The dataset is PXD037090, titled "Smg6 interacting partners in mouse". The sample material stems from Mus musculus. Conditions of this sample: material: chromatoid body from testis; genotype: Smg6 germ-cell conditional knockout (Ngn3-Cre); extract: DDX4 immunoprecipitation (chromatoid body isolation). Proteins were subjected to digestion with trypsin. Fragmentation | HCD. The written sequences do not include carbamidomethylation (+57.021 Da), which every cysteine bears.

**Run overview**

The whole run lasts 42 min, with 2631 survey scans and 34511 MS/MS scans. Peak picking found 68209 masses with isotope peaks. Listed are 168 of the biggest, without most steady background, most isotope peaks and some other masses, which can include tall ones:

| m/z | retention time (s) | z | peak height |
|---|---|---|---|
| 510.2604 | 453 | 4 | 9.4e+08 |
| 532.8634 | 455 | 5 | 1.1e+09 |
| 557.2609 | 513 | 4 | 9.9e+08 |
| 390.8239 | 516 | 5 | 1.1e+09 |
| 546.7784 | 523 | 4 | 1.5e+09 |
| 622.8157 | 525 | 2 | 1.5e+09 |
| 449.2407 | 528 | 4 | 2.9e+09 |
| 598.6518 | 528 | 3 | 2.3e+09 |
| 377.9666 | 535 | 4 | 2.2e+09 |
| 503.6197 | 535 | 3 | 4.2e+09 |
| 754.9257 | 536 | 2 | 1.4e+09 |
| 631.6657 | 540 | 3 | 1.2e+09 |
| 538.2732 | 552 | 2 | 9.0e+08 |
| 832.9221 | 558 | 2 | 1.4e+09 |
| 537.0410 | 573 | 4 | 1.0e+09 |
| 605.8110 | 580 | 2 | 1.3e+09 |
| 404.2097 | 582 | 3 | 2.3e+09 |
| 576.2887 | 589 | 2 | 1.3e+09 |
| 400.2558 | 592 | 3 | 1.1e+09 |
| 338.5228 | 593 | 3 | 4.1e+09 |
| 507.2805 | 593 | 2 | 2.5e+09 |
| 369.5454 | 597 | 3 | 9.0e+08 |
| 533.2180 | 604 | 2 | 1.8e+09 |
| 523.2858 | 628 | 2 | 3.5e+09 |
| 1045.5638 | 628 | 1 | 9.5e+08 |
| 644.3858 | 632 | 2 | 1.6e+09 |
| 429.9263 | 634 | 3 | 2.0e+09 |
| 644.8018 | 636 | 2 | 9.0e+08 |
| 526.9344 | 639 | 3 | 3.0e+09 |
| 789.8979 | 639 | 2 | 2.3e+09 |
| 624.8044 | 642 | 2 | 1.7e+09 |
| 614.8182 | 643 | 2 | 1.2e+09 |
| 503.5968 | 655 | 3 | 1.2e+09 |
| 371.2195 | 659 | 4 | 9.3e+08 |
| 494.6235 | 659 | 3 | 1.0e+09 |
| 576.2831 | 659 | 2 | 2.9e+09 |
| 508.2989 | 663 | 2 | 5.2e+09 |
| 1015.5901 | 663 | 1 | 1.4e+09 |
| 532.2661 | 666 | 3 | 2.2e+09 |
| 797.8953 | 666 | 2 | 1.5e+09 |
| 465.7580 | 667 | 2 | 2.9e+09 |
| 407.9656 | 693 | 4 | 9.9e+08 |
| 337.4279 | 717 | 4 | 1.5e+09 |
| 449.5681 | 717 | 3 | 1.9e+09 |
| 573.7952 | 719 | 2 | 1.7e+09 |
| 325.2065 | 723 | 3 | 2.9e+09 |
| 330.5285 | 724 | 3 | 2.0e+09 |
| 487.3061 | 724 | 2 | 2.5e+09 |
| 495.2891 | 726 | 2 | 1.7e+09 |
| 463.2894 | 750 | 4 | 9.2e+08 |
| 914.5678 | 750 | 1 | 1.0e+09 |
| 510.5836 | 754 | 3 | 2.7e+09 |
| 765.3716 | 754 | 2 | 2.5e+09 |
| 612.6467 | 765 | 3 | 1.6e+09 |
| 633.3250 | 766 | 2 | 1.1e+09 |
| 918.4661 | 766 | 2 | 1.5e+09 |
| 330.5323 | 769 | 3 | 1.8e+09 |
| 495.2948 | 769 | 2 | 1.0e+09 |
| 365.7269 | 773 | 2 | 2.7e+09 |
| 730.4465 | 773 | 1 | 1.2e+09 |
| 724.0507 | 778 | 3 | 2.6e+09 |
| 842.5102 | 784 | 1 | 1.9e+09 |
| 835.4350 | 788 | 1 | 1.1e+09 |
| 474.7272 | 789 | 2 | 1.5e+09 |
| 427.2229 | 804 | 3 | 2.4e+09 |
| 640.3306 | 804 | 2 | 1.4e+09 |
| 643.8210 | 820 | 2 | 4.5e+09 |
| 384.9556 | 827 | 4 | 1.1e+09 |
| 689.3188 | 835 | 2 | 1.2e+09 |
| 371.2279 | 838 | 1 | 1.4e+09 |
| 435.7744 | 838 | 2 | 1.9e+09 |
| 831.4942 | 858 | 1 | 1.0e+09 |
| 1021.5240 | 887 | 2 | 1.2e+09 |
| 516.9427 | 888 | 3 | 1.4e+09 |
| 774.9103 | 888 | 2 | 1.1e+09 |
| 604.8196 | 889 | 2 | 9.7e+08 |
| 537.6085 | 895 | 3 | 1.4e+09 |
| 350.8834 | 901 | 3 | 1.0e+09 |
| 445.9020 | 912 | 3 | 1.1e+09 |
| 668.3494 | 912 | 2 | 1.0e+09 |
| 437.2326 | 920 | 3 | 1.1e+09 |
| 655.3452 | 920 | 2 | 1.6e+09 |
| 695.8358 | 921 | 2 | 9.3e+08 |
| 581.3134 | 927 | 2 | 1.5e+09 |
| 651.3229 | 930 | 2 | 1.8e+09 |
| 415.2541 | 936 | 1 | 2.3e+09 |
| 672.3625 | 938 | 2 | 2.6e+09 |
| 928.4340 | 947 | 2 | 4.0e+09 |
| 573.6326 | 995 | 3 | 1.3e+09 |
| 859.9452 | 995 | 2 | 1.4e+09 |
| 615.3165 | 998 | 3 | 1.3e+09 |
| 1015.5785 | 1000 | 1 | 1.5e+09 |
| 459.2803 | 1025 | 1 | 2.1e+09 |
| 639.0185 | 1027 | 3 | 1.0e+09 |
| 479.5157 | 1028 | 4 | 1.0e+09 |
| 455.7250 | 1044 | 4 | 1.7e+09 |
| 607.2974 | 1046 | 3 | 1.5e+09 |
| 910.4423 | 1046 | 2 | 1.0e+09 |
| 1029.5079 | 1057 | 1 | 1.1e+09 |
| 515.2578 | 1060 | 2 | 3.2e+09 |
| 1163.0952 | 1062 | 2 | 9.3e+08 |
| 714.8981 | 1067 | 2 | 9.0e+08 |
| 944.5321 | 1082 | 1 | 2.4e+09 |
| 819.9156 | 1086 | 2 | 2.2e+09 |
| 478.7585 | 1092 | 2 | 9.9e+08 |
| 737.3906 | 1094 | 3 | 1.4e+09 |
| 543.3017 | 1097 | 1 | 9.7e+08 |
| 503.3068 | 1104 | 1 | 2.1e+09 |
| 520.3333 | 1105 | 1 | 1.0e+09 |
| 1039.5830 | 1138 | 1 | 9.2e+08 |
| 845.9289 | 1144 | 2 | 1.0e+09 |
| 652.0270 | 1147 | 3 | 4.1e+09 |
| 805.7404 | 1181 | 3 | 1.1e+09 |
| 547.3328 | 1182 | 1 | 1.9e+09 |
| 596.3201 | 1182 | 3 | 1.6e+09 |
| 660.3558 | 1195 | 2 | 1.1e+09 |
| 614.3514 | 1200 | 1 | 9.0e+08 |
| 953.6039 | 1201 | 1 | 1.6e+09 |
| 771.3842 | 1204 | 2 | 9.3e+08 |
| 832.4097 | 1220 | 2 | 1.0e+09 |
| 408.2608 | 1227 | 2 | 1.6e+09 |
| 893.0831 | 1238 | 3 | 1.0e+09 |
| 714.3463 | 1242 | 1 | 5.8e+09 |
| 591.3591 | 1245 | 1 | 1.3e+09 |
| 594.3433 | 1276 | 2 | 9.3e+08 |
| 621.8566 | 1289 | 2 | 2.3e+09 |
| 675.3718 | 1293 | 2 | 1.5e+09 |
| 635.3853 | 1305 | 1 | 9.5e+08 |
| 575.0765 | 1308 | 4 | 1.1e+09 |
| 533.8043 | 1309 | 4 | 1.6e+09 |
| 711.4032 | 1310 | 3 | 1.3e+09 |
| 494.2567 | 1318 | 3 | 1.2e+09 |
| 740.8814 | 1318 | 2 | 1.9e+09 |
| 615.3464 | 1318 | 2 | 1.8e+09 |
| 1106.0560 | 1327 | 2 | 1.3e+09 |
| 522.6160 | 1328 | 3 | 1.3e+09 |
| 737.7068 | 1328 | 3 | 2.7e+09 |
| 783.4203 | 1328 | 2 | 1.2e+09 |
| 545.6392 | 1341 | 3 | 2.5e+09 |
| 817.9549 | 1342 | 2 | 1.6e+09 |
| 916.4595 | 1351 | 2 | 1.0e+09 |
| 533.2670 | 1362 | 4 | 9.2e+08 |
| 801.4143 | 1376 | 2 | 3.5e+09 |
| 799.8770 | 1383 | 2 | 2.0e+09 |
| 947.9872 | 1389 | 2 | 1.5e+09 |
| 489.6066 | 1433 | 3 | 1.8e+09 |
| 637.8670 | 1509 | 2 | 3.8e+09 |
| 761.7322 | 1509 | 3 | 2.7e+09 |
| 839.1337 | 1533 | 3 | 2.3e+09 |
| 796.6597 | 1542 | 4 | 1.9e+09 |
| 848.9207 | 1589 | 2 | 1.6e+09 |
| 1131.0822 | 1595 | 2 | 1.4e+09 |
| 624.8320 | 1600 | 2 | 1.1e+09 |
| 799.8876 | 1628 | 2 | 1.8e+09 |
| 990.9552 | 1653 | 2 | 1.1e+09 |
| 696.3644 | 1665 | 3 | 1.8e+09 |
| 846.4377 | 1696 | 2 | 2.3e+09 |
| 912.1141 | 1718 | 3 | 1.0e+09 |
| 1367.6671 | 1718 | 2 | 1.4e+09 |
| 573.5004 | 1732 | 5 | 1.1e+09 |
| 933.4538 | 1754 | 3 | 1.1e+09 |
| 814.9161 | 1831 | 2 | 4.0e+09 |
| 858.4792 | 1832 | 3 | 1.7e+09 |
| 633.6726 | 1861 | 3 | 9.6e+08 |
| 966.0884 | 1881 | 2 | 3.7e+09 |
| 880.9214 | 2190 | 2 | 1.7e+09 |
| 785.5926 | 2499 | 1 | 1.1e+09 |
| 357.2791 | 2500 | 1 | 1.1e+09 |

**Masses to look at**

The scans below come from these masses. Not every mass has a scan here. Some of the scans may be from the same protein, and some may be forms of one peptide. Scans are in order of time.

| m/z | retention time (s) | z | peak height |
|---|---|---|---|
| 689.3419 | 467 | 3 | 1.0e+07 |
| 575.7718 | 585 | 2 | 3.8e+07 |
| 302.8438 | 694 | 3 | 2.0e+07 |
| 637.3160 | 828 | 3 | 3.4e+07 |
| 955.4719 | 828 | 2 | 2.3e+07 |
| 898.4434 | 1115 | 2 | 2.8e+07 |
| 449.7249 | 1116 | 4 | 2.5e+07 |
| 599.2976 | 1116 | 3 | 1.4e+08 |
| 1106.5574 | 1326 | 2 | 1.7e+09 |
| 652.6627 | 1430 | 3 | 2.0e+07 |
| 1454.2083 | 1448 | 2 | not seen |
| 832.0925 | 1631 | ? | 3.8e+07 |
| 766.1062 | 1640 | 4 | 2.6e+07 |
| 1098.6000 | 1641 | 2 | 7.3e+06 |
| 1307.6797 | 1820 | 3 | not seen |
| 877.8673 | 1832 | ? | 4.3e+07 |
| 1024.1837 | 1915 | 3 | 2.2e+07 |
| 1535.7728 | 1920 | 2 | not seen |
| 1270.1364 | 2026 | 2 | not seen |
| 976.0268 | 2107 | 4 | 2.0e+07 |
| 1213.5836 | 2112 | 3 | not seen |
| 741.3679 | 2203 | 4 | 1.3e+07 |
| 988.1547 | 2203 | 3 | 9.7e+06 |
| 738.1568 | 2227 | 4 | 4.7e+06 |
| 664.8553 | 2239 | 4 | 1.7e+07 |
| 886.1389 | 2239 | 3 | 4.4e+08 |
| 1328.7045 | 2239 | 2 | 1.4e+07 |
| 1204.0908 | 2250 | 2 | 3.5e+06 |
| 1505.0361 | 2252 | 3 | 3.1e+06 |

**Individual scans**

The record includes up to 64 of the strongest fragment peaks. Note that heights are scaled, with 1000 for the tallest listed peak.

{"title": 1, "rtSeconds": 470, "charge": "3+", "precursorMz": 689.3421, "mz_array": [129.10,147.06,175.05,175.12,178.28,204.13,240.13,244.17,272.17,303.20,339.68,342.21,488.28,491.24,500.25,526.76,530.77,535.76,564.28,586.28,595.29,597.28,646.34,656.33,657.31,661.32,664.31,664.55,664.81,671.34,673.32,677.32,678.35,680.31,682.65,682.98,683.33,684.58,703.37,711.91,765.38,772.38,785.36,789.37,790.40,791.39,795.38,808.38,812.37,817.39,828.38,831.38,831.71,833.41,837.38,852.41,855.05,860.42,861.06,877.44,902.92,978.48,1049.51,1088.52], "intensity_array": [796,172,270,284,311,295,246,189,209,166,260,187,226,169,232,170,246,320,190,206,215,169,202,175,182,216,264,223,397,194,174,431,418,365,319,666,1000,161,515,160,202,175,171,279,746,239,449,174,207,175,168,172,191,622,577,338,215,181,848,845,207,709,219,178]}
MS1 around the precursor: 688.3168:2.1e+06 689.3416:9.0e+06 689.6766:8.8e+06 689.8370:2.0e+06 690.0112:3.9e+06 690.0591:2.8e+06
Hits:
  [Acetyl]-ASRKEGTGSTATSSGSAGGAVGK	99%
Source protein: Eukaryotic translation initiation factor 3 subunit H (Eif3h, Q91WK2)
Identified fragments: 204.13 y2+, 303.20 y3+, 488.28 y6+, 646.34 y8+, 703.37 y9+, 790.40 y10+, 877.44 y11+, 978.48 y12+, 1049.51 y13+, 671.34 b6+, 772.38 b7+, 1088.52 b11+, 595.29 b12++, 129.10 y1-H2O+, 860.42 y11-NH3+, 500.25 b10-H2O++, 535.76 b11-H2O++, 586.28 b12-H2O++, 673.32 b14-H2O++, 683.33 parent-H2O+++

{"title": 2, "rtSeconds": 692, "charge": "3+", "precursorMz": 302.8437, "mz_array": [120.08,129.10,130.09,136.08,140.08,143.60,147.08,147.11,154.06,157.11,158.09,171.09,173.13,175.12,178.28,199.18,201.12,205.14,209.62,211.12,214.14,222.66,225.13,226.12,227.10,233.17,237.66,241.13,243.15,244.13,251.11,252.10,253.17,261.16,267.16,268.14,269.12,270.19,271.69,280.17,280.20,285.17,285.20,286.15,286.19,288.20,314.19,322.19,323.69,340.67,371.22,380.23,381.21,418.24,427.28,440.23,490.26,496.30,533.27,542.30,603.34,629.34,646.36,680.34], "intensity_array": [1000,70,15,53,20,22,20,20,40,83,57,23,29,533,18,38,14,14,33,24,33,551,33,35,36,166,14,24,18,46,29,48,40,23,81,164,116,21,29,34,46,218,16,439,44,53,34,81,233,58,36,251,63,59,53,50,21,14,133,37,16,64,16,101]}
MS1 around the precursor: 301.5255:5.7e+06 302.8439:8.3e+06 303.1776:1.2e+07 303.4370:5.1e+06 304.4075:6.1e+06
Hits:
  FLSDLRR	99%
Source protein: SEC24 homolog C, COPII coat complex component (Sec24c, G3X972)
Identified fragments: 175.12 y1+, 222.66 y3++, 280.17 y4++, 646.36 y5+, 323.69 y5++, 380.23 y6++, 261.16 b2+, 157.11 y1-H2O+, 158.09 y1-NH3+, 314.19 y2-NH3+, 427.28 y3-NH3+, 214.14 y3-NH3++, 542.30 y4-NH3+, 629.34 y5-NH3+, 371.22 y6-H2O++, 233.17 a2+, 173.13 int LS-CO, 201.12 int LS, 270.19 int LR, 120.08 imm(F)

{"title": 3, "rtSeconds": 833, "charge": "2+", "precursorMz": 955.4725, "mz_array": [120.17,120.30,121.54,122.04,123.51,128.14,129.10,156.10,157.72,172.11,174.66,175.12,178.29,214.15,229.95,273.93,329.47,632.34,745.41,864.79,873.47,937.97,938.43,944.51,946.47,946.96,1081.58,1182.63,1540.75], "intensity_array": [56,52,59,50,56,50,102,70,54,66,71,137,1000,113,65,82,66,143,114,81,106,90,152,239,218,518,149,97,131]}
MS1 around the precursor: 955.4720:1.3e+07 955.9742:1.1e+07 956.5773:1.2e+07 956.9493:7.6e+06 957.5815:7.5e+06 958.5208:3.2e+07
Hits:
  QLQDNETHAQLTNLER	99%
Source protein: Intraflagellar transport protein 74 homolog (Ift74, Q8BKE9)
Identified fragments: 175.12 y1+, 632.34 y5+, 745.41 y6+, 873.47 y7+, 944.51 y8+, 1081.58 y9+, 1182.63 y10+, 1540.75 y13+, 214.15 a2+, 946.47 parent-H2O++, 946.96 parent-NH3++

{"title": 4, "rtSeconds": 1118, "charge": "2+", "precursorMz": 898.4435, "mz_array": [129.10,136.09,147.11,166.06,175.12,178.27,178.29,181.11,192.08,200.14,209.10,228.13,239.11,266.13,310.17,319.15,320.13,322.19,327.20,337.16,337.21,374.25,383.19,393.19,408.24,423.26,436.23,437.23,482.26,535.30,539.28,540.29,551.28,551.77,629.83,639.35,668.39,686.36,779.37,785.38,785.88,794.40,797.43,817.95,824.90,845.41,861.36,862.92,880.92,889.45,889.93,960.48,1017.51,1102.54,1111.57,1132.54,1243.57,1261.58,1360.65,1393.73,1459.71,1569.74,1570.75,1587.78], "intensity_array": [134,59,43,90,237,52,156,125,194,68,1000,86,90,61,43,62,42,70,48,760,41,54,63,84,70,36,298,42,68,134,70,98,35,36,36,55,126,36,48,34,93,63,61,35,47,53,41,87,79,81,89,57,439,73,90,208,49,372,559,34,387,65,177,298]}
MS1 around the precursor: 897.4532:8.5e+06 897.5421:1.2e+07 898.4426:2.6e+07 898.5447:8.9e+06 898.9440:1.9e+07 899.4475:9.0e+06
Hits:
  AHQVVEDGYEFFAKR	99%
Source protein: Serine/threonine-protein phosphatase PP1-gamma catalytic subunit (Ppp1cc, P63087) (or a close relative)
Identified fragments: 175.12 y1+, 374.25 y3+, 668.39 y5+, 797.43 y6+, 960.48 y7+, 1017.51 y8+, 1132.54 y9+, 1261.58 y10+, 1360.65 y11+, 1459.71 y12+, 1587.78 y13+, 794.40 y13++, 862.92 y14++, 209.10 b2+, 337.16 b3+, 436.23 b4+, 535.30 b5+, 779.37 b7+, 1243.57 y10-H2O+, 1570.75 y13-NH3+, 785.38 y13-H2O++, 785.88 y13-NH3++, 319.15 b3-H2O+, 320.13 b3-NH3+, 181.11 a2+, 408.24 a4+, 889.45 parent-H2O++, 889.93 parent-NH3++, 200.14 int AK, 228.13 int QV, 266.13 int HQ, 327.20 int QVV

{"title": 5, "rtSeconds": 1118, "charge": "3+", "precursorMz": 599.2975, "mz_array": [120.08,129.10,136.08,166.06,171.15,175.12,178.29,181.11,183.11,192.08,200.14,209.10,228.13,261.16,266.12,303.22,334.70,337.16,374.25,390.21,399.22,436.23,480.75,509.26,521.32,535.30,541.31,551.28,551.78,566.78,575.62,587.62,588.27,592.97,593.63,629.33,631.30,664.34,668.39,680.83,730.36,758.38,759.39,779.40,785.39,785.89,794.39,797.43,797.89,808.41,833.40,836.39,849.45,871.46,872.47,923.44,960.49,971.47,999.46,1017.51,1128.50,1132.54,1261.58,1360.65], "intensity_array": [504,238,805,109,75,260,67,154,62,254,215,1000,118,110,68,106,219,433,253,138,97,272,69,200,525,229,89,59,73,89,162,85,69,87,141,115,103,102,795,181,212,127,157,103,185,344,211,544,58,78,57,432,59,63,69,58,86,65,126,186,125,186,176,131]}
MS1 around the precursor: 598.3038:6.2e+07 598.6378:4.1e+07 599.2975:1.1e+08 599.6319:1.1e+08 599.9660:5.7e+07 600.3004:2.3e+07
Same neutral mass as scan 4, in a different charge state and at about the same time. The peaks in common include that scan's y5+, y6+, y7+, y8+, y9+, y10+, y11+ and y13++.
Hits:
  AHQVVEDGYEFFAKR	99%
Source protein: Serine/threonine-protein phosphatase PP1-gamma catalytic subunit (Ppp1cc, P63087) (or a close relative)
Identified fragments: 175.12 y1+, 303.22 y2+, 374.25 y3+, 521.32 y4+, 261.16 y4++, 668.39 y5+, 334.70 y5++, 797.43 y6+, 399.22 y6++, 960.49 y7+, 480.75 y7++, 1017.51 y8+, 509.26 y8++, 1132.54 y9+, 566.78 y9++, 1261.58 y10+, 631.30 y10++, 1360.65 y11+, 680.83 y11++, 730.36 y12++, 794.39 y13++, 575.62 y14+++, 209.10 b2+, 337.16 b3+, 436.23 b4+, 535.30 b5+, 664.34 b6+, 836.39 b8+, 999.46 b9+, 1128.50 b10+, 390.21 y6-H2O++, 785.39 y13-H2O++, 785.89 y13-NH3++, 181.11 a2+, 200.14 int AK, 228.13 int QV, 266.12 int HQ, 120.08 imm(F), 136.08 imm(Y)

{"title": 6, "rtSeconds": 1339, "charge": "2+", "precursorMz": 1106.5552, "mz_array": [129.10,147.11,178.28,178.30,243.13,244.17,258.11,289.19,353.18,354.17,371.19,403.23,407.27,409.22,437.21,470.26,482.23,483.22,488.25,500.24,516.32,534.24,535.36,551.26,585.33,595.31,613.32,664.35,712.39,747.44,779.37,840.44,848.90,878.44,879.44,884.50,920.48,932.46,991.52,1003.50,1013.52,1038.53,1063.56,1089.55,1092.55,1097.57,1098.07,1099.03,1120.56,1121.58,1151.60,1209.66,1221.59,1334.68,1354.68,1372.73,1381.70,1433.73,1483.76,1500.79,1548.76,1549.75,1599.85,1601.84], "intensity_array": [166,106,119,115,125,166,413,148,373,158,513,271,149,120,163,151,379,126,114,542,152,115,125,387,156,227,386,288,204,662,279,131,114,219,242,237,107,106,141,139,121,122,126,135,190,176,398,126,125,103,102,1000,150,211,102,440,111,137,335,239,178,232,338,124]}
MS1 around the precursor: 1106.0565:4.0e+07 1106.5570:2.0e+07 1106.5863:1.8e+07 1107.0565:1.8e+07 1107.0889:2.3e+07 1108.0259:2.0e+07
Hits:
  LGEHNIDVLEGNEQFINAAK via the M+1 peak	90%
Source protein: Trypsin (P00761, Sus scrofa), a common contaminant
Identified fragments: 147.11 y1+, 289.19 y3+, 403.23 y4+, 516.32 y5+, 920.48 y8+, 437.21 b4+, 551.26 b5+, 664.35 b6+, 779.37 b7+, 878.44 b8+, 991.52 b9+, 1120.56 b10+, 129.10 y1-H2O+, 879.44 y16-NH3++, 534.24 b5-NH3+, 409.22 a4+
Another precursor seems to contribute: ELQELVQYPVEHPDKFLK/2 at m/z 1106.59, with 243.13 b2+, 371.19 b3+, 407.27 y3+, 500.24 b4+, 535.36 y4+, 613.32 b5+, 712.39 b6+, 747.44 y6+, 884.50 y7+, 1003.50 b8+, 1209.66 y10+, 1372.73 y11+, 1500.79 y12+, 1599.85 y13+

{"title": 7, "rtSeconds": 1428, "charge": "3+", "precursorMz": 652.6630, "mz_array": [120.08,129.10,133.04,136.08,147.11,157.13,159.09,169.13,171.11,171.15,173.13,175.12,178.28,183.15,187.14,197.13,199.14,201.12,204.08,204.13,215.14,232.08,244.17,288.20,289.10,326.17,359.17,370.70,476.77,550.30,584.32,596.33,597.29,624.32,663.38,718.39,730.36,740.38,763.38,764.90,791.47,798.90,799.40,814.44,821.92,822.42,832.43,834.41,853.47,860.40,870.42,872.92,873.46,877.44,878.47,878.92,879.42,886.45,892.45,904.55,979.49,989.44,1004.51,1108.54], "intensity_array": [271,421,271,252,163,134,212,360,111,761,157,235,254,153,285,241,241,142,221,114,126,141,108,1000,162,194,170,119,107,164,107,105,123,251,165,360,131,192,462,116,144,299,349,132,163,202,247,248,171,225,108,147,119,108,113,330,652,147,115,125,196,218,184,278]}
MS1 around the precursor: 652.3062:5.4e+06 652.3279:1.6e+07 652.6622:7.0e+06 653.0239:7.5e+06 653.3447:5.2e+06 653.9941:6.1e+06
Hits: unidentified

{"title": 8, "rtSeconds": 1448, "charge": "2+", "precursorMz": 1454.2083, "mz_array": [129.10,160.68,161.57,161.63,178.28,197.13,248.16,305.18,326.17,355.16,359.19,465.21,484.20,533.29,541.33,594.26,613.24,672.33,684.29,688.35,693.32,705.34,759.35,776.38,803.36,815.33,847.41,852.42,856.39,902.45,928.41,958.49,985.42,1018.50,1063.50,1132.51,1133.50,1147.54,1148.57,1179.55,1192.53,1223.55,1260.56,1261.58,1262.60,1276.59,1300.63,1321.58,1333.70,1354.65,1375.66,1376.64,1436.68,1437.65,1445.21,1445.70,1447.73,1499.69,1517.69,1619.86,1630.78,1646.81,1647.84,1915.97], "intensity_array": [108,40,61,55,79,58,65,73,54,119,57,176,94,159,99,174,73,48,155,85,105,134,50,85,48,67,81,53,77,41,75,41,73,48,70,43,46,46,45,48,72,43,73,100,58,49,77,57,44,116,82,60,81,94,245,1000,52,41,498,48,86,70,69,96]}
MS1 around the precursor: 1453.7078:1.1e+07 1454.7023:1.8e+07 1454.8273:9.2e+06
Hits:
  QAPVRPEQGQGLAN[Deamidated]SIGAFEYVECSAK	35%
  QAPVRPEQ[Deamidated]GQGLANSIGAFEYVECSAK	20%
  QAPVRPEQGQ[Deamidated]GLANSIGAFEYVECSAK	20%
Source protein: RIKEN cDNA 4930544G11 gene (4930544G11Rik, Q9CR99), if the peptide is right
Identified fragments for the leading candidate: 305.18 y3+, 465.21 y4+, 594.26 y5+, 693.32 y6+, 856.39 y7+, 985.42 y8+, 1132.51 y9+, 1260.56 y11+, 1354.65 y25++, 1447.73 b14+, 1647.84 b16+, 129.10 y1-H2O+, 1619.86 a16+, 1445.70 parent-NH3++, 355.16 int PEQ, 1133.50 y9+ iso1

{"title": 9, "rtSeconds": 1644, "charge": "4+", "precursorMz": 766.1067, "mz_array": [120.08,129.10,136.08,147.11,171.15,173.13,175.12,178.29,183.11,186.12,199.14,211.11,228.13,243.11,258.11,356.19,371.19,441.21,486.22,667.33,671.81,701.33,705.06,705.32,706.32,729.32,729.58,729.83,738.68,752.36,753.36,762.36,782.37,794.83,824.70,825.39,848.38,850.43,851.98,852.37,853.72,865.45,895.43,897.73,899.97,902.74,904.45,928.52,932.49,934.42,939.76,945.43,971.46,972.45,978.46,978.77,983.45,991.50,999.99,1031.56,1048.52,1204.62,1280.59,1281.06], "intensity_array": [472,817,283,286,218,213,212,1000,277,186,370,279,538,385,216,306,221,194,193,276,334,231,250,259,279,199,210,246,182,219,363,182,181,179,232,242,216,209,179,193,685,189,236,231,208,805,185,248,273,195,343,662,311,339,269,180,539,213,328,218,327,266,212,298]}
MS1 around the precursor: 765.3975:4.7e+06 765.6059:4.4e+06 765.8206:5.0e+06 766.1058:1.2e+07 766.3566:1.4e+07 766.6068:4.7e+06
Hits:
  INQFSEEIRQLDMDLEEHQGEMNQK	99%
Source protein: Intraflagellar transport protein 74 homolog (Ift74, Q8BKE9)
Identified fragments: 147.11 y1+, 706.32 y6+, 486.22 y8++, 671.81 y11++, 729.32 y12++, 794.83 y13++, 852.37 y14++, 738.68 y18+++, 824.70 y20+++, 853.72 y21+++, 902.74 y22+++, 945.43 y23+++, 983.45 y24+++, 228.13 b2+, 356.19 b3+, 848.38 b7+, 972.45 b24+++, 129.10 y1-H2O+, 211.11 b2-NH3+, 701.33 b6-H2O+, 120.08 imm(F), 729.83 y12++ iso1

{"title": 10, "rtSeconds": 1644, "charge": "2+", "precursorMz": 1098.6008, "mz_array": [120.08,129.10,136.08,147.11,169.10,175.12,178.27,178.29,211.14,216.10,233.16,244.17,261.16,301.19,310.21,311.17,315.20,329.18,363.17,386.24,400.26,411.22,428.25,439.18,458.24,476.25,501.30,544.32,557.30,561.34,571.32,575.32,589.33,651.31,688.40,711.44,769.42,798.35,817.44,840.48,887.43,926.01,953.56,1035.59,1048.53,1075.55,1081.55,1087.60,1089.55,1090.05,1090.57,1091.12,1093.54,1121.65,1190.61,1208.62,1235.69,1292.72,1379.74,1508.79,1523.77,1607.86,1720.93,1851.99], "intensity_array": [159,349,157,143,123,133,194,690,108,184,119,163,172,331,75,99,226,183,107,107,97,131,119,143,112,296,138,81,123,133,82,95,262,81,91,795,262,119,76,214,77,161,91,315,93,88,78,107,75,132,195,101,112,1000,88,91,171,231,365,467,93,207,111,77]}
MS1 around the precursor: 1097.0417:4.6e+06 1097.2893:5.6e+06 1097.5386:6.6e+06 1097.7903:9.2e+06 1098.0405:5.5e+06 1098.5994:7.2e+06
Hits:
  LFSQLVESGNPALEPLTVGPK	99%
Source protein: Gametogenetin-binding protein 2 (Ggnbp2, Q5SV77)
Identified fragments: 147.11 y1+, 244.17 y2+, 301.19 y3+, 400.26 y4+, 501.30 y5+, 711.44 y7+, 840.48 y8+, 953.56 y9+, 1121.65 y11+, 1235.69 y12+, 1292.72 y13+, 1379.74 y14+, 1508.79 y15+, 1607.86 y16+, 1720.93 y17+, 261.16 b2+, 476.25 b4+, 589.33 b5+, 688.40 b6+, 817.44 b7+, 1075.55 b10+, 129.10 y1-H2O+, 458.24 b4-H2O+, 571.32 b5-H2O+, 233.16 a2+, 169.10 int PA, 211.14 int PL, 216.10 int SQ, 311.17 int SQL-H2O, 329.18 int SQL, 363.17 int FSQ, 411.22 int PALE, 428.25 int SQLV, 120.08 imm(F)

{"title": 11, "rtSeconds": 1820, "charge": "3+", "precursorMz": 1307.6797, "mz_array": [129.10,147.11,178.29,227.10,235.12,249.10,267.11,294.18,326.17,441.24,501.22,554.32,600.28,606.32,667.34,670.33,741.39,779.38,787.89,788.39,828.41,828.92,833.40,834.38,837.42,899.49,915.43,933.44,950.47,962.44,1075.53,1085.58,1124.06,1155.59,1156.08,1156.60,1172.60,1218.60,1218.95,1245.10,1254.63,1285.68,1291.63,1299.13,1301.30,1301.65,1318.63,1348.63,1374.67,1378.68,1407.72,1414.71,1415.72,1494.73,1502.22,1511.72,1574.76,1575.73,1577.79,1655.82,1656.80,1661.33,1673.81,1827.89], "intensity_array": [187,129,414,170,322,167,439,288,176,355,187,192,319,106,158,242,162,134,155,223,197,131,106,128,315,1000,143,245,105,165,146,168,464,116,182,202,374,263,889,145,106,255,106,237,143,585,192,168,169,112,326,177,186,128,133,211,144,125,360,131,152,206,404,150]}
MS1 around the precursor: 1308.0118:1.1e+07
Hits:
  EHPHVSFVKLEAEAVPEVSEKYEISSVPTFLFFK via the M+1 peak	90%
Source protein: Glutaredoxin-3 (Glrx3, Q9CQM9)
Identified fragments: 147.11 y1+, 294.18 y2+, 441.24 y3+, 554.32 y4+, 899.49 y7+, 1085.58 y9+, 1172.60 y10+, 1285.68 y11+, 1414.71 y12+, 1577.79 y13+, 1075.53 y18++, 1124.06 y19++, 267.11 b2+, 501.22 b4+, 600.28 b5+, 834.38 b7+, 933.44 b8+, 1574.76 b14+, 787.89 b14++, 837.42 b15++, 950.47 b17++, 1374.67 b24++, 129.10 y1-H2O+, 1155.59 y10-NH3+, 249.10 b2-H2O+, 915.43 b8-H2O+, 1156.60 b10-H2O+, 779.38 b14-NH3++, 1655.82 b15-H2O+, 1656.80 b15-NH3+, 828.41 b15-H2O++, 828.92 b15-NH3++, 1245.10 b22-NH3++, 1502.22 b27-H2O++, 1301.30 parent-H2O+++, 1301.65 parent-NH3+++, 326.17 int VPE, 606.32 int PTFLF, 667.34 int PHVSFV, 670.33 int PEVSEK, 788.39 b14++ iso1, 1415.72 y12+ iso1

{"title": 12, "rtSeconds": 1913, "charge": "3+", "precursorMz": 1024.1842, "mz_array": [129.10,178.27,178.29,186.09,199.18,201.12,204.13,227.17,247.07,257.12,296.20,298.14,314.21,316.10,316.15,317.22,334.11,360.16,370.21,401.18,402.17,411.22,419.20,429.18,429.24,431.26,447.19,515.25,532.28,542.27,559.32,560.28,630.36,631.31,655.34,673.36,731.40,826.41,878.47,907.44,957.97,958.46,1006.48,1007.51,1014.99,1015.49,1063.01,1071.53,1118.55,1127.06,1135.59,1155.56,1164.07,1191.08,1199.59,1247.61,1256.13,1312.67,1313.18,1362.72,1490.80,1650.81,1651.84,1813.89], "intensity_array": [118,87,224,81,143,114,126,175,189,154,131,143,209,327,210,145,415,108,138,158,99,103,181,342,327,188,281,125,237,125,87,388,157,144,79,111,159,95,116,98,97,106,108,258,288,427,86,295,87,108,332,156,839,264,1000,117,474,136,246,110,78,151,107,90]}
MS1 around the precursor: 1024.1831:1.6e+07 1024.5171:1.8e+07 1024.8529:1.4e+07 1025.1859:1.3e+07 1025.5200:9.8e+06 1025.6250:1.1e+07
Hits:
  MDSLLIAGQINTYCQNIKEFTAQNLGK	99%
Source protein: Eukaryotic translation initiation factor 3 subunit H (Eif3h, Q91WK2)
Identified fragments: 204.13 y2+, 317.22 y3+, 431.26 y4+, 559.32 y5+, 630.36 y6+, 731.40 y7+, 878.47 y8+, 1007.51 y9+, 1362.72 y12+, 1490.80 y13+, 1650.81 y14+, 1813.89 y15+, 907.44 y15++, 957.97 y16++, 1014.99 y17++, 1071.53 y18++, 1164.07 y20++, 1199.59 y21++, 1256.13 y22++, 1312.67 y23++, 247.07 b2+, 334.11 b3+, 447.19 b4+, 560.28 b5+, 673.36 b6+, 129.10 y1-H2O+, 1006.48 y17-NH3++, 1063.01 y18-NH3++, 1127.06 y19-NH3++, 1155.56 y20-NH3++, 1191.08 y21-NH3++, 316.10 b3-H2O+, 429.18 b4-H2O+, 542.27 b5-H2O+, 655.34 b6-H2O+, 1247.61 b22-H2O++, 419.20 a4+, 532.28 a5+, 186.09 int GQ, 199.18 int LL-CO, 201.12 int SL, 227.17 int LL, 257.12 int AGQ, 296.20 int SLL-H2O, 298.14 int DSL-H2O, 314.21 int SLL, 316.15 int DSL, 370.21 int IAGQ, 429.24 int DSLL, 1015.49 y17++ iso1, 1313.18 y23++ iso1

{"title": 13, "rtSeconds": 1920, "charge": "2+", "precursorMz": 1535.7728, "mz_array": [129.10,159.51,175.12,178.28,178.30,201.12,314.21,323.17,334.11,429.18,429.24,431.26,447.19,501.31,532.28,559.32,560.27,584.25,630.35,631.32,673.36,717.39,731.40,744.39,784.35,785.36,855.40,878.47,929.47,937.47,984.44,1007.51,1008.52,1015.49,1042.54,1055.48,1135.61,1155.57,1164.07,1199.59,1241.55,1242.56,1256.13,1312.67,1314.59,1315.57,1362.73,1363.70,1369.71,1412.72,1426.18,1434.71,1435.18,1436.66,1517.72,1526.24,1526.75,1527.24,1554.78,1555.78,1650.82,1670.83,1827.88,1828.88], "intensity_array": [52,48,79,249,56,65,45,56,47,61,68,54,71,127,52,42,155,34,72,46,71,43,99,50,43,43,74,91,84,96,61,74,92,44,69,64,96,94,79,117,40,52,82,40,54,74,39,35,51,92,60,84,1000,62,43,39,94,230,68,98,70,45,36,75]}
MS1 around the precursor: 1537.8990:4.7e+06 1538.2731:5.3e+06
The same neutral mass as scan 12, in a different charge state and at about the same time. The peaks in common include scan 12's y8+, y9+, y12+, y14+, y20++, y21++, y22++ and y23++.
Hits:
  MDSLLIAGQINTYCQNIKEFTAQNLGK	99%
Source protein: Eukaryotic translation initiation factor 3 subunit H (Eif3h, Q91WK2)
Identified fragments: 431.26 y4+, 559.32 y5+, 630.35 y6+, 731.40 y7+, 878.47 y8+, 1007.51 y9+, 1135.61 y10+, 1362.73 y12+, 1650.82 y14+, 1164.07 y20++, 1199.59 y21++, 1256.13 y22++, 1312.67 y23++, 1412.72 y25++, 334.11 b3+, 447.19 b4+, 560.27 b5+, 673.36 b6+, 744.39 b7+, 929.47 b9+, 129.10 y1-H2O+, 429.18 b4-H2O+, 532.28 a5+, 1526.75 parent-H2O++, 1527.24 parent-NH3++, 314.21 int SLL, 1008.52 y9+ iso1

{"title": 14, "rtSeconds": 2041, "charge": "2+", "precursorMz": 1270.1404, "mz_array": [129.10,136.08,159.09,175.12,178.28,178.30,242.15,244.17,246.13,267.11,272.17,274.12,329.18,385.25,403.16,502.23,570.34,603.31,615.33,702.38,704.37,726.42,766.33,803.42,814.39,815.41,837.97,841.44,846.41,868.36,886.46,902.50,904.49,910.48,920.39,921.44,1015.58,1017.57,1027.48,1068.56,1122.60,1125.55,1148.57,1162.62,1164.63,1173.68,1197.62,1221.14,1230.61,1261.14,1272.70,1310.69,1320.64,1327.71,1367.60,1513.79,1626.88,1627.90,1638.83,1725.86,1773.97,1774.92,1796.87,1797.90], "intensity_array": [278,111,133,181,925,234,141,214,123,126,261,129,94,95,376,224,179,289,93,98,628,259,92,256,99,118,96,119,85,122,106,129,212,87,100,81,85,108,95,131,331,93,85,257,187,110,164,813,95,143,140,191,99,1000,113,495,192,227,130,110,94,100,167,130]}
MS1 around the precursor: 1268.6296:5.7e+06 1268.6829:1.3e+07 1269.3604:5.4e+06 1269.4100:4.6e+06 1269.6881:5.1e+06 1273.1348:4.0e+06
Hits:
  CLEVLQASDNVLENLDGVANLPR	99%
Source protein: Geranylgeranyl transferase type-2 subunit alpha (Rabggta, Q9JHK4)
Identified fragments: 175.12 y1+, 272.17 y2+, 385.25 y3+, 570.34 y5+, 726.42 y7+, 841.44 y8+, 1197.62 y11+, 1310.69 y12+, 1638.83 y15+, 1725.86 y16+, 274.12 b2+, 403.16 b3+, 502.23 b4+, 615.33 b5+, 1796.87 b16-NH3+, 246.13 a2+, 1261.14 parent-H2O++

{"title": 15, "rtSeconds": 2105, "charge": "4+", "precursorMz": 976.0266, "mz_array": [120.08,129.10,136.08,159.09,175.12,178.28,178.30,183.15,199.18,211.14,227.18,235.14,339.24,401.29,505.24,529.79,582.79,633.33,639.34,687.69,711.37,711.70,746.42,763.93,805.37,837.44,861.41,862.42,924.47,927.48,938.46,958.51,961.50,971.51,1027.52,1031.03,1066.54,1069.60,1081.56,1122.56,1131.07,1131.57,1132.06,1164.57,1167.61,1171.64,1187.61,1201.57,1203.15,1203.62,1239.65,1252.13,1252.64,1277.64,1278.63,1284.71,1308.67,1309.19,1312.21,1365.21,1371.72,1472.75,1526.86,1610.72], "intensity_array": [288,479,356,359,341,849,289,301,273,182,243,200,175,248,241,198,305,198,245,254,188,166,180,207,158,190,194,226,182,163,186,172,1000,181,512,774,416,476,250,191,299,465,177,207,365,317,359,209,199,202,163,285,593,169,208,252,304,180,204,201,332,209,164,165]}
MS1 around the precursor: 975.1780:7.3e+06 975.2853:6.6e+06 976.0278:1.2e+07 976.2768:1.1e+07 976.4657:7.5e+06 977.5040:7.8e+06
Hits:
  SREIFLSQPILLELEAPLKICGDIHGQYYDLLR via the M+1 peak	99%
Source protein: Serine/threonine-protein phosphatase PP1-gamma catalytic subunit (Ppp1cc, P63087) (or a close relative)
Identified fragments: 175.12 y1+, 401.29 y3+, 1027.52 y8+, 1164.57 y9+, 582.79 y9++, 639.34 y10++, 805.37 y13++, 1031.03 y17++, 687.69 y17+++, 1066.54 y18++, 711.37 y18+++, 1131.07 y19++, 1187.61 y20++, 1252.13 y21++, 1308.67 y22++, 1365.21 y23++, 633.33 b5+, 746.42 b6+, 961.50 b8+, 529.79 b9++, 1171.64 b10+, 1284.71 b11+, 1526.86 b13+, 763.93 b13++, 1312.21 b23++, 958.51 b25+++, 1122.56 y19-NH3++, 971.51 parent-NH3++++, 183.15 int PI-CO, 199.18 int IL-CO, 211.14 int PI, 227.18 int IL, 339.24 int PLK, 120.08 imm(F), 136.08 imm(Y), 1131.57 y19++ iso1, 1252.64 y21++ iso1

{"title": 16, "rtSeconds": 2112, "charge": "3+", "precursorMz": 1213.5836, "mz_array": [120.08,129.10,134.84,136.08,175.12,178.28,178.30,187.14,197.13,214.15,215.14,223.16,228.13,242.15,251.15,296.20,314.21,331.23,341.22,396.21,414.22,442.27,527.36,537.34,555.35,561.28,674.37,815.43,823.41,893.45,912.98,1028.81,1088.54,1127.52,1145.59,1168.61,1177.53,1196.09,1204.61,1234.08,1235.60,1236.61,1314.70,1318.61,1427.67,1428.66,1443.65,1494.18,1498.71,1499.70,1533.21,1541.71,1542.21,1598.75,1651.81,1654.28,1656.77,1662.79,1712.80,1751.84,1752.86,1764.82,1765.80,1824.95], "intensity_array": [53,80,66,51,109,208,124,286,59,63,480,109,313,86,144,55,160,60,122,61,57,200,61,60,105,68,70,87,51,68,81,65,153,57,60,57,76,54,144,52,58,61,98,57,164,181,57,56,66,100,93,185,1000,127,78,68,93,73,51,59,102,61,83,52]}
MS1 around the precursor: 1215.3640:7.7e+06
Hits:
  TLVQLPTSSMLLYYFDHEAPFGPEEMKYSSR via the M+2 peak	90%
Source protein: Tubulin-specific chaperone cofactor E-like protein (Tbcel, Q8C5W3)
Identified fragments: 175.12 y1+, 1427.67 y12+, 1498.71 y13+, 1764.82 y15+, 1541.71 y26++, 215.14 b2+, 314.21 b3+, 442.27 b4+, 555.35 b5+, 1533.21 y26-NH3++, 197.13 b2-H2O+, 296.20 b3-H2O+, 537.34 b5-H2O+, 187.14 a2+, 527.36 a5+, 341.22 int LVQ, 120.08 imm(F), 136.08 imm(Y), 1428.66 y12+ iso1, 1499.70 y13+ iso1, 1542.21 y26++ iso1

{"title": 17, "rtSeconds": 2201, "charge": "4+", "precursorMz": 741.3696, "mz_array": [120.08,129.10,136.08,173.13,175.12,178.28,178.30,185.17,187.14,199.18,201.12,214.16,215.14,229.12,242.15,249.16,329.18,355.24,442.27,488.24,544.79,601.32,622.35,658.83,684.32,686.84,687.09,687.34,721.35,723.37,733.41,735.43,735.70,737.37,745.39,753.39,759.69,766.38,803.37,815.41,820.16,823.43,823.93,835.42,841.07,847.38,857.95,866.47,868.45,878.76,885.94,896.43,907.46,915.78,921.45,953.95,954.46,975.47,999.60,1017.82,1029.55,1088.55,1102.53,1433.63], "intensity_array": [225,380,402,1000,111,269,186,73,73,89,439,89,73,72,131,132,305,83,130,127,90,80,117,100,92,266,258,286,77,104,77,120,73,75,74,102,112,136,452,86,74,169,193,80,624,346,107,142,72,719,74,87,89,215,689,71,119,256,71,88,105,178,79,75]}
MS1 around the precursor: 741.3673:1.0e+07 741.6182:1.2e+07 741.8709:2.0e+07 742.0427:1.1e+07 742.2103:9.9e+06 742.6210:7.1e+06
Hits:
  SLQLLMDRVDEMSQDIIKYNTYMR	99%
Source protein: Eukaryotic translation initiation factor 3 subunit H (Eif3h, Q91WK2)
Identified fragments: 175.12 y1+, 684.32 y5+, 847.38 y6+, 975.47 y7+, 488.24 y7++, 1088.55 y8+, 544.79 y8++, 601.32 y9++, 658.83 y10++, 766.38 y12++, 896.43 y14++, 953.95 y15++, 721.35 y17+++, 759.69 y18+++, 803.37 y19+++, 841.07 y20+++, 878.76 y21+++, 921.45 y22+++, 201.12 b2+, 329.18 b3+, 442.27 b4+, 173.13 a2+, 214.16 int LQ-CO, 229.12 int DI, 242.15 int LQ, 355.24 int LQL, 136.08 imm(Y)

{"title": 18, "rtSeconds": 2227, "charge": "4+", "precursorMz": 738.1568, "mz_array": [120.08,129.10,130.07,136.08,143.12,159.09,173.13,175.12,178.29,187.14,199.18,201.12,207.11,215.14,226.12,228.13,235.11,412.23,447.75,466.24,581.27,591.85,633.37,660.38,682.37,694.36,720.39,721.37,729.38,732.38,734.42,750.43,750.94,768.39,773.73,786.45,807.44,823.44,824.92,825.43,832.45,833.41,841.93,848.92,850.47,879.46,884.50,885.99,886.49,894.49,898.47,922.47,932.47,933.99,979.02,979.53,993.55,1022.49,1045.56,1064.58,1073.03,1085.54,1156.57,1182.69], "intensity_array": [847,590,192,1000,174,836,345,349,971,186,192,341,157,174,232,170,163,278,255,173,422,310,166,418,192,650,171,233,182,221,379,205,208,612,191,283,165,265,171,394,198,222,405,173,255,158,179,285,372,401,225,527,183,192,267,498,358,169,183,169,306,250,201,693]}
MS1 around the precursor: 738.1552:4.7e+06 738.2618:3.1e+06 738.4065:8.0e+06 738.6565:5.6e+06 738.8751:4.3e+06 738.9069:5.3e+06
Hits:
  GHAAPILYAVWAEAGFLPEAELLNLRK	90%
Source protein: Transketolase (Tkt, P40142)
Identified fragments: 1182.69 y10+, 591.85 y10++, 750.43 y13++, 850.47 y15++, 885.99 y16++, 979.02 y17++, 660.38 b7+, 823.44 b8+, 412.23 b8++, 894.49 b9+, 447.75 b9++, 993.55 b10+, 129.10 y1-H2O+, 120.08 imm(F), 136.08 imm(Y), 159.09 imm(W), 750.94 y13++ iso1, 886.49 y16++ iso1, 979.53 y17++ iso1

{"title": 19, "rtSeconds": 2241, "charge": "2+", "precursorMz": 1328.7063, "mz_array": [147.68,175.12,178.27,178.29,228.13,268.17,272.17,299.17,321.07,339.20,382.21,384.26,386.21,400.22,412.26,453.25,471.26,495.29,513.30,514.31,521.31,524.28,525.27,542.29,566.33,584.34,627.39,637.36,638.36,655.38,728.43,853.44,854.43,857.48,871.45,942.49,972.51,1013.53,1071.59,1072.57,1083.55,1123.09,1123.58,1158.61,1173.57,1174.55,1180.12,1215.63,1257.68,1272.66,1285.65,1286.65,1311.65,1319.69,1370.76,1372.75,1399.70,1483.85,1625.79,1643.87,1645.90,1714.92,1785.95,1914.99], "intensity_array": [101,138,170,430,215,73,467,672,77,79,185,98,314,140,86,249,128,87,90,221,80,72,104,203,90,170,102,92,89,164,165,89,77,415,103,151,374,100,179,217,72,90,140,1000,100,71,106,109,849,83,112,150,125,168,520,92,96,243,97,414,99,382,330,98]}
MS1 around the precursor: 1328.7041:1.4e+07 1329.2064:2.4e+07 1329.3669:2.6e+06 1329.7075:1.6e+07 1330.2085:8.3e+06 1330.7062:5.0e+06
Hits:
  INALTAASEAACLIVSVDETIKNPR	99%
Source protein: T-complex protein 1 subunit eta (Cct7, P80313)
Identified fragments: 175.12 y1+, 272.17 y2+, 386.21 y3+, 514.31 y4+, 627.39 y5+, 728.43 y6+, 857.48 y7+, 972.51 y8+, 1071.59 y9+, 1158.61 y10+, 1257.68 y11+, 1370.76 y12+, 1483.85 y13+, 1643.87 y14+, 1714.92 y15+, 1785.95 y16+, 1914.99 y17+, 1123.09 y21++, 228.13 b2+, 299.17 b3+, 412.26 b4+, 513.30 b5+, 584.34 b6+, 655.38 b7+, 871.45 b9+, 942.49 b10+, 1013.53 b11+, 1173.57 b12+, 495.29 b5-H2O+, 566.33 b6-H2O+, 637.36 b7-H2O+, 853.44 b9-H2O+, 854.43 b9-NH3+, 384.26 a4+, 1319.69 parent-H2O++, 1123.58 y21++ iso1

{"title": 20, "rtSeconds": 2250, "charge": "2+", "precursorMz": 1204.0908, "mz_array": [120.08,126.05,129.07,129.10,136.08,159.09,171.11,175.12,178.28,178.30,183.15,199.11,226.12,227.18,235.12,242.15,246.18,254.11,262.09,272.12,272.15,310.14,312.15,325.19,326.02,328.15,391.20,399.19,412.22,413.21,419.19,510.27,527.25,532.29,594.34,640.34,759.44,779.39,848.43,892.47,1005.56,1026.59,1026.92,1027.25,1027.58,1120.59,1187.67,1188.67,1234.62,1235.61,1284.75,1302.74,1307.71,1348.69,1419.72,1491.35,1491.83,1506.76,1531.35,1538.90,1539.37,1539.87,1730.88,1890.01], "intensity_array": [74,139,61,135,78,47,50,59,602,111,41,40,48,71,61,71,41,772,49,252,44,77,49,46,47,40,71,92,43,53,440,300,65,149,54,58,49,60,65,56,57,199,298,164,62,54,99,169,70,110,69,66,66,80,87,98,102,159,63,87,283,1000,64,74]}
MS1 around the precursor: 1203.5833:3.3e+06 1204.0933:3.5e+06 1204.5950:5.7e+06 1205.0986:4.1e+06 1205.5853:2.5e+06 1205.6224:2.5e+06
Hits:
  CTPTEAQLSAIDDLIDSMSLVK	90%
Source protein: X-ray repair cross-complementing protein 5 (Xrcc5, P27641)
Identified fragments: 246.18 y2+, 779.39 y7+, 892.47 y8+, 1005.56 y9+, 1120.59 y10+, 1235.61 y11+, 1348.69 y12+, 1419.72 y13+, 1506.76 y14+, 262.09 b2+, 129.10 y1-H2O+, 1730.88 y16-NH3+

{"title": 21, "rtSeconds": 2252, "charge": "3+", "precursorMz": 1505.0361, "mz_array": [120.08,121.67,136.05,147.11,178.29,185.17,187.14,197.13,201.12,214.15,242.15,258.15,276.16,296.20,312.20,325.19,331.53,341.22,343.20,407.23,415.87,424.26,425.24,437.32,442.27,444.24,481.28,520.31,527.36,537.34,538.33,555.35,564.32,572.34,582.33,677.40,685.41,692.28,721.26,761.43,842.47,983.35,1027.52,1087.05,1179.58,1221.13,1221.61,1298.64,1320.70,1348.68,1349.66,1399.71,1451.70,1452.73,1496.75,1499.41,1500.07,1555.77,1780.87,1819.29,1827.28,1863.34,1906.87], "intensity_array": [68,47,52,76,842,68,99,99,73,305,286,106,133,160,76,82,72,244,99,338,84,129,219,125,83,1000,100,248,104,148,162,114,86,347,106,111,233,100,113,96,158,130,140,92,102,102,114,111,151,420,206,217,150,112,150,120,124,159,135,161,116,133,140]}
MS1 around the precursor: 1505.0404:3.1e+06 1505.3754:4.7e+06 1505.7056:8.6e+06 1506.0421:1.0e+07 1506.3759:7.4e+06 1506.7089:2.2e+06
Hits:
  QLVTLFSAPNYCGEFDNAGAMMSVDETLMCSFQILKPAEK	90%
Source protein: Serine/threonine-protein phosphatase PP1-gamma catalytic subunit (Ppp1cc, P63087)
Identified fragments: 147.11 y1+, 444.24 y4+, 572.34 y5+, 685.41 y6+, 1320.70 y11+, 1179.58 y20++, 1827.28 y32++, 242.15 b2+, 341.22 b3+, 442.27 b4+, 555.35 b5+, 1451.70 b13+, 258.15 y2-H2O+, 424.26 b4-H2O+, 425.24 b4-NH3+, 537.34 b5-H2O+, 538.33 b5-NH3+, 842.47 b8-H2O+, 214.15 a2+, 527.36 a5+, 201.12 int VT, 721.26 int PNYCGE, 120.08 imm(F)

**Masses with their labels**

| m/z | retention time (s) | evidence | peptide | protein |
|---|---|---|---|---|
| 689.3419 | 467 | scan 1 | [Acetyl]-ASRKEGTGSTATSSGSAGGAVGK | Eif3h |
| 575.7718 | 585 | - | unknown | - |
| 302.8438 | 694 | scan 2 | FLSDLRR | Sec24c |
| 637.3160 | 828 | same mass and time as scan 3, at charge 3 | QLQDNETHAQLTNLER | Ift74 |
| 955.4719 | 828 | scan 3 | QLQDNETHAQLTNLER | Ift74 |
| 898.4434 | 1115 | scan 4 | AHQVVEDGYEFFAKR | Ppp1cc (or a close relative) |
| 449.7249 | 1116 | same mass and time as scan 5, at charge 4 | AHQVVEDGYEFFAKR | Ppp1cc (or a close relative) |
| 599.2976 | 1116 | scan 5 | AHQVVEDGYEFFAKR | Ppp1cc (or a close relative) |
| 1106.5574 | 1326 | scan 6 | LGEHNIDVLEGNEQFINAAK via the M+1 peak | Trypsin (P00761) of Sus scrofa, a contaminant |
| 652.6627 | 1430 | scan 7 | unknown | - |
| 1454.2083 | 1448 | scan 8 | QAPVRPEQGQGLAN[Deamidated]SIGAFEYVECSAK (only a guess) | RIKEN cDNA 4930544G11 gene (Q9CR99), if the peptide is right |
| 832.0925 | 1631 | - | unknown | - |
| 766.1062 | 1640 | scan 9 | INQFSEEIRQLDMDLEEHQGEMNQK | Ift74 |
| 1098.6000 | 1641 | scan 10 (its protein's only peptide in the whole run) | LFSQLVESGNPALEPLTVGPK | Ggnbp2 (rests on one peptide) |
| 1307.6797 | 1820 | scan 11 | EHPHVSFVKLEAEAVPEVSEKYEISSVPTFLFFK via the M+1 peak | Glrx3 |
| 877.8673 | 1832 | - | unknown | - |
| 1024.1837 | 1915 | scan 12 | MDSLLIAGQINTYCQNIKEFTAQNLGK | Eif3h |
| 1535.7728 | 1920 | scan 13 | MDSLLIAGQINTYCQNIKEFTAQNLGK | Eif3h |
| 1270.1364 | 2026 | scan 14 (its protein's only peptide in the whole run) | CLEVLQASDNVLENLDGVANLPR | Rabggta (rests on one peptide) |
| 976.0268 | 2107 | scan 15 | SREIFLSQPILLELEAPLKICGDIHGQYYDLLR via the M+1 peak | Ppp1cc (or a close relative) |
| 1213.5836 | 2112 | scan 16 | TLVQLPTSSMLLYYFDHEAPFGPEEMKYSSR via the M+2 peak | Tbcel |
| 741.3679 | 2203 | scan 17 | SLQLLMDRVDEMSQDIIKYNTYMR | Eif3h |
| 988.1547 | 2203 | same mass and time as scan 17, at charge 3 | SLQLLMDRVDEMSQDIIKYNTYMR | Eif3h |
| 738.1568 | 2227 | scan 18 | GHAAPILYAVWAEAGFLPEAELLNLRK | Tkt |
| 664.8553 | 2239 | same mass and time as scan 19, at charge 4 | INALTAASEAACLIVSVDETIKNPR | Cct7 |
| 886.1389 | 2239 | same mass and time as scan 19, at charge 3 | INALTAASEAACLIVSVDETIKNPR | Cct7 |
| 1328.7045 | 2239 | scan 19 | INALTAASEAACLIVSVDETIKNPR | Cct7 |
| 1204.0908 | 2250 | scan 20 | CTPTEAQLSAIDDLIDSMSLVK | Xrcc5 |
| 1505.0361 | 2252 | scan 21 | QLVTLFSAPNYCGEFDNAGAMMSVDETLMCSFQILKPAEK | Ppp1cc |

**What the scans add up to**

- Scans 1, 12, 13 and 17: 3 peptides of Eukaryotic translation initiation factor 3 subunit H (Eif3h, Q91WK2). These scans cover residues 2-24, 242-265 and 314-340 of its 352 residues.
- Scans 3 and 9: 2 peptides of Intraflagellar transport protein 74 homolog (Ift74, Q8BKE9). These scans cover residues 333-357 and 532-547 of its 600 residues.
- Scans 4, 5, 15 and 21: 3 peptides of Serine/threonine-protein phosphatase PP1-gamma catalytic subunit (Ppp1cc, P63087). These scans cover residues 42-74 and 247-301 of its 323 residues. 2 of the peptides could also come from a close relative.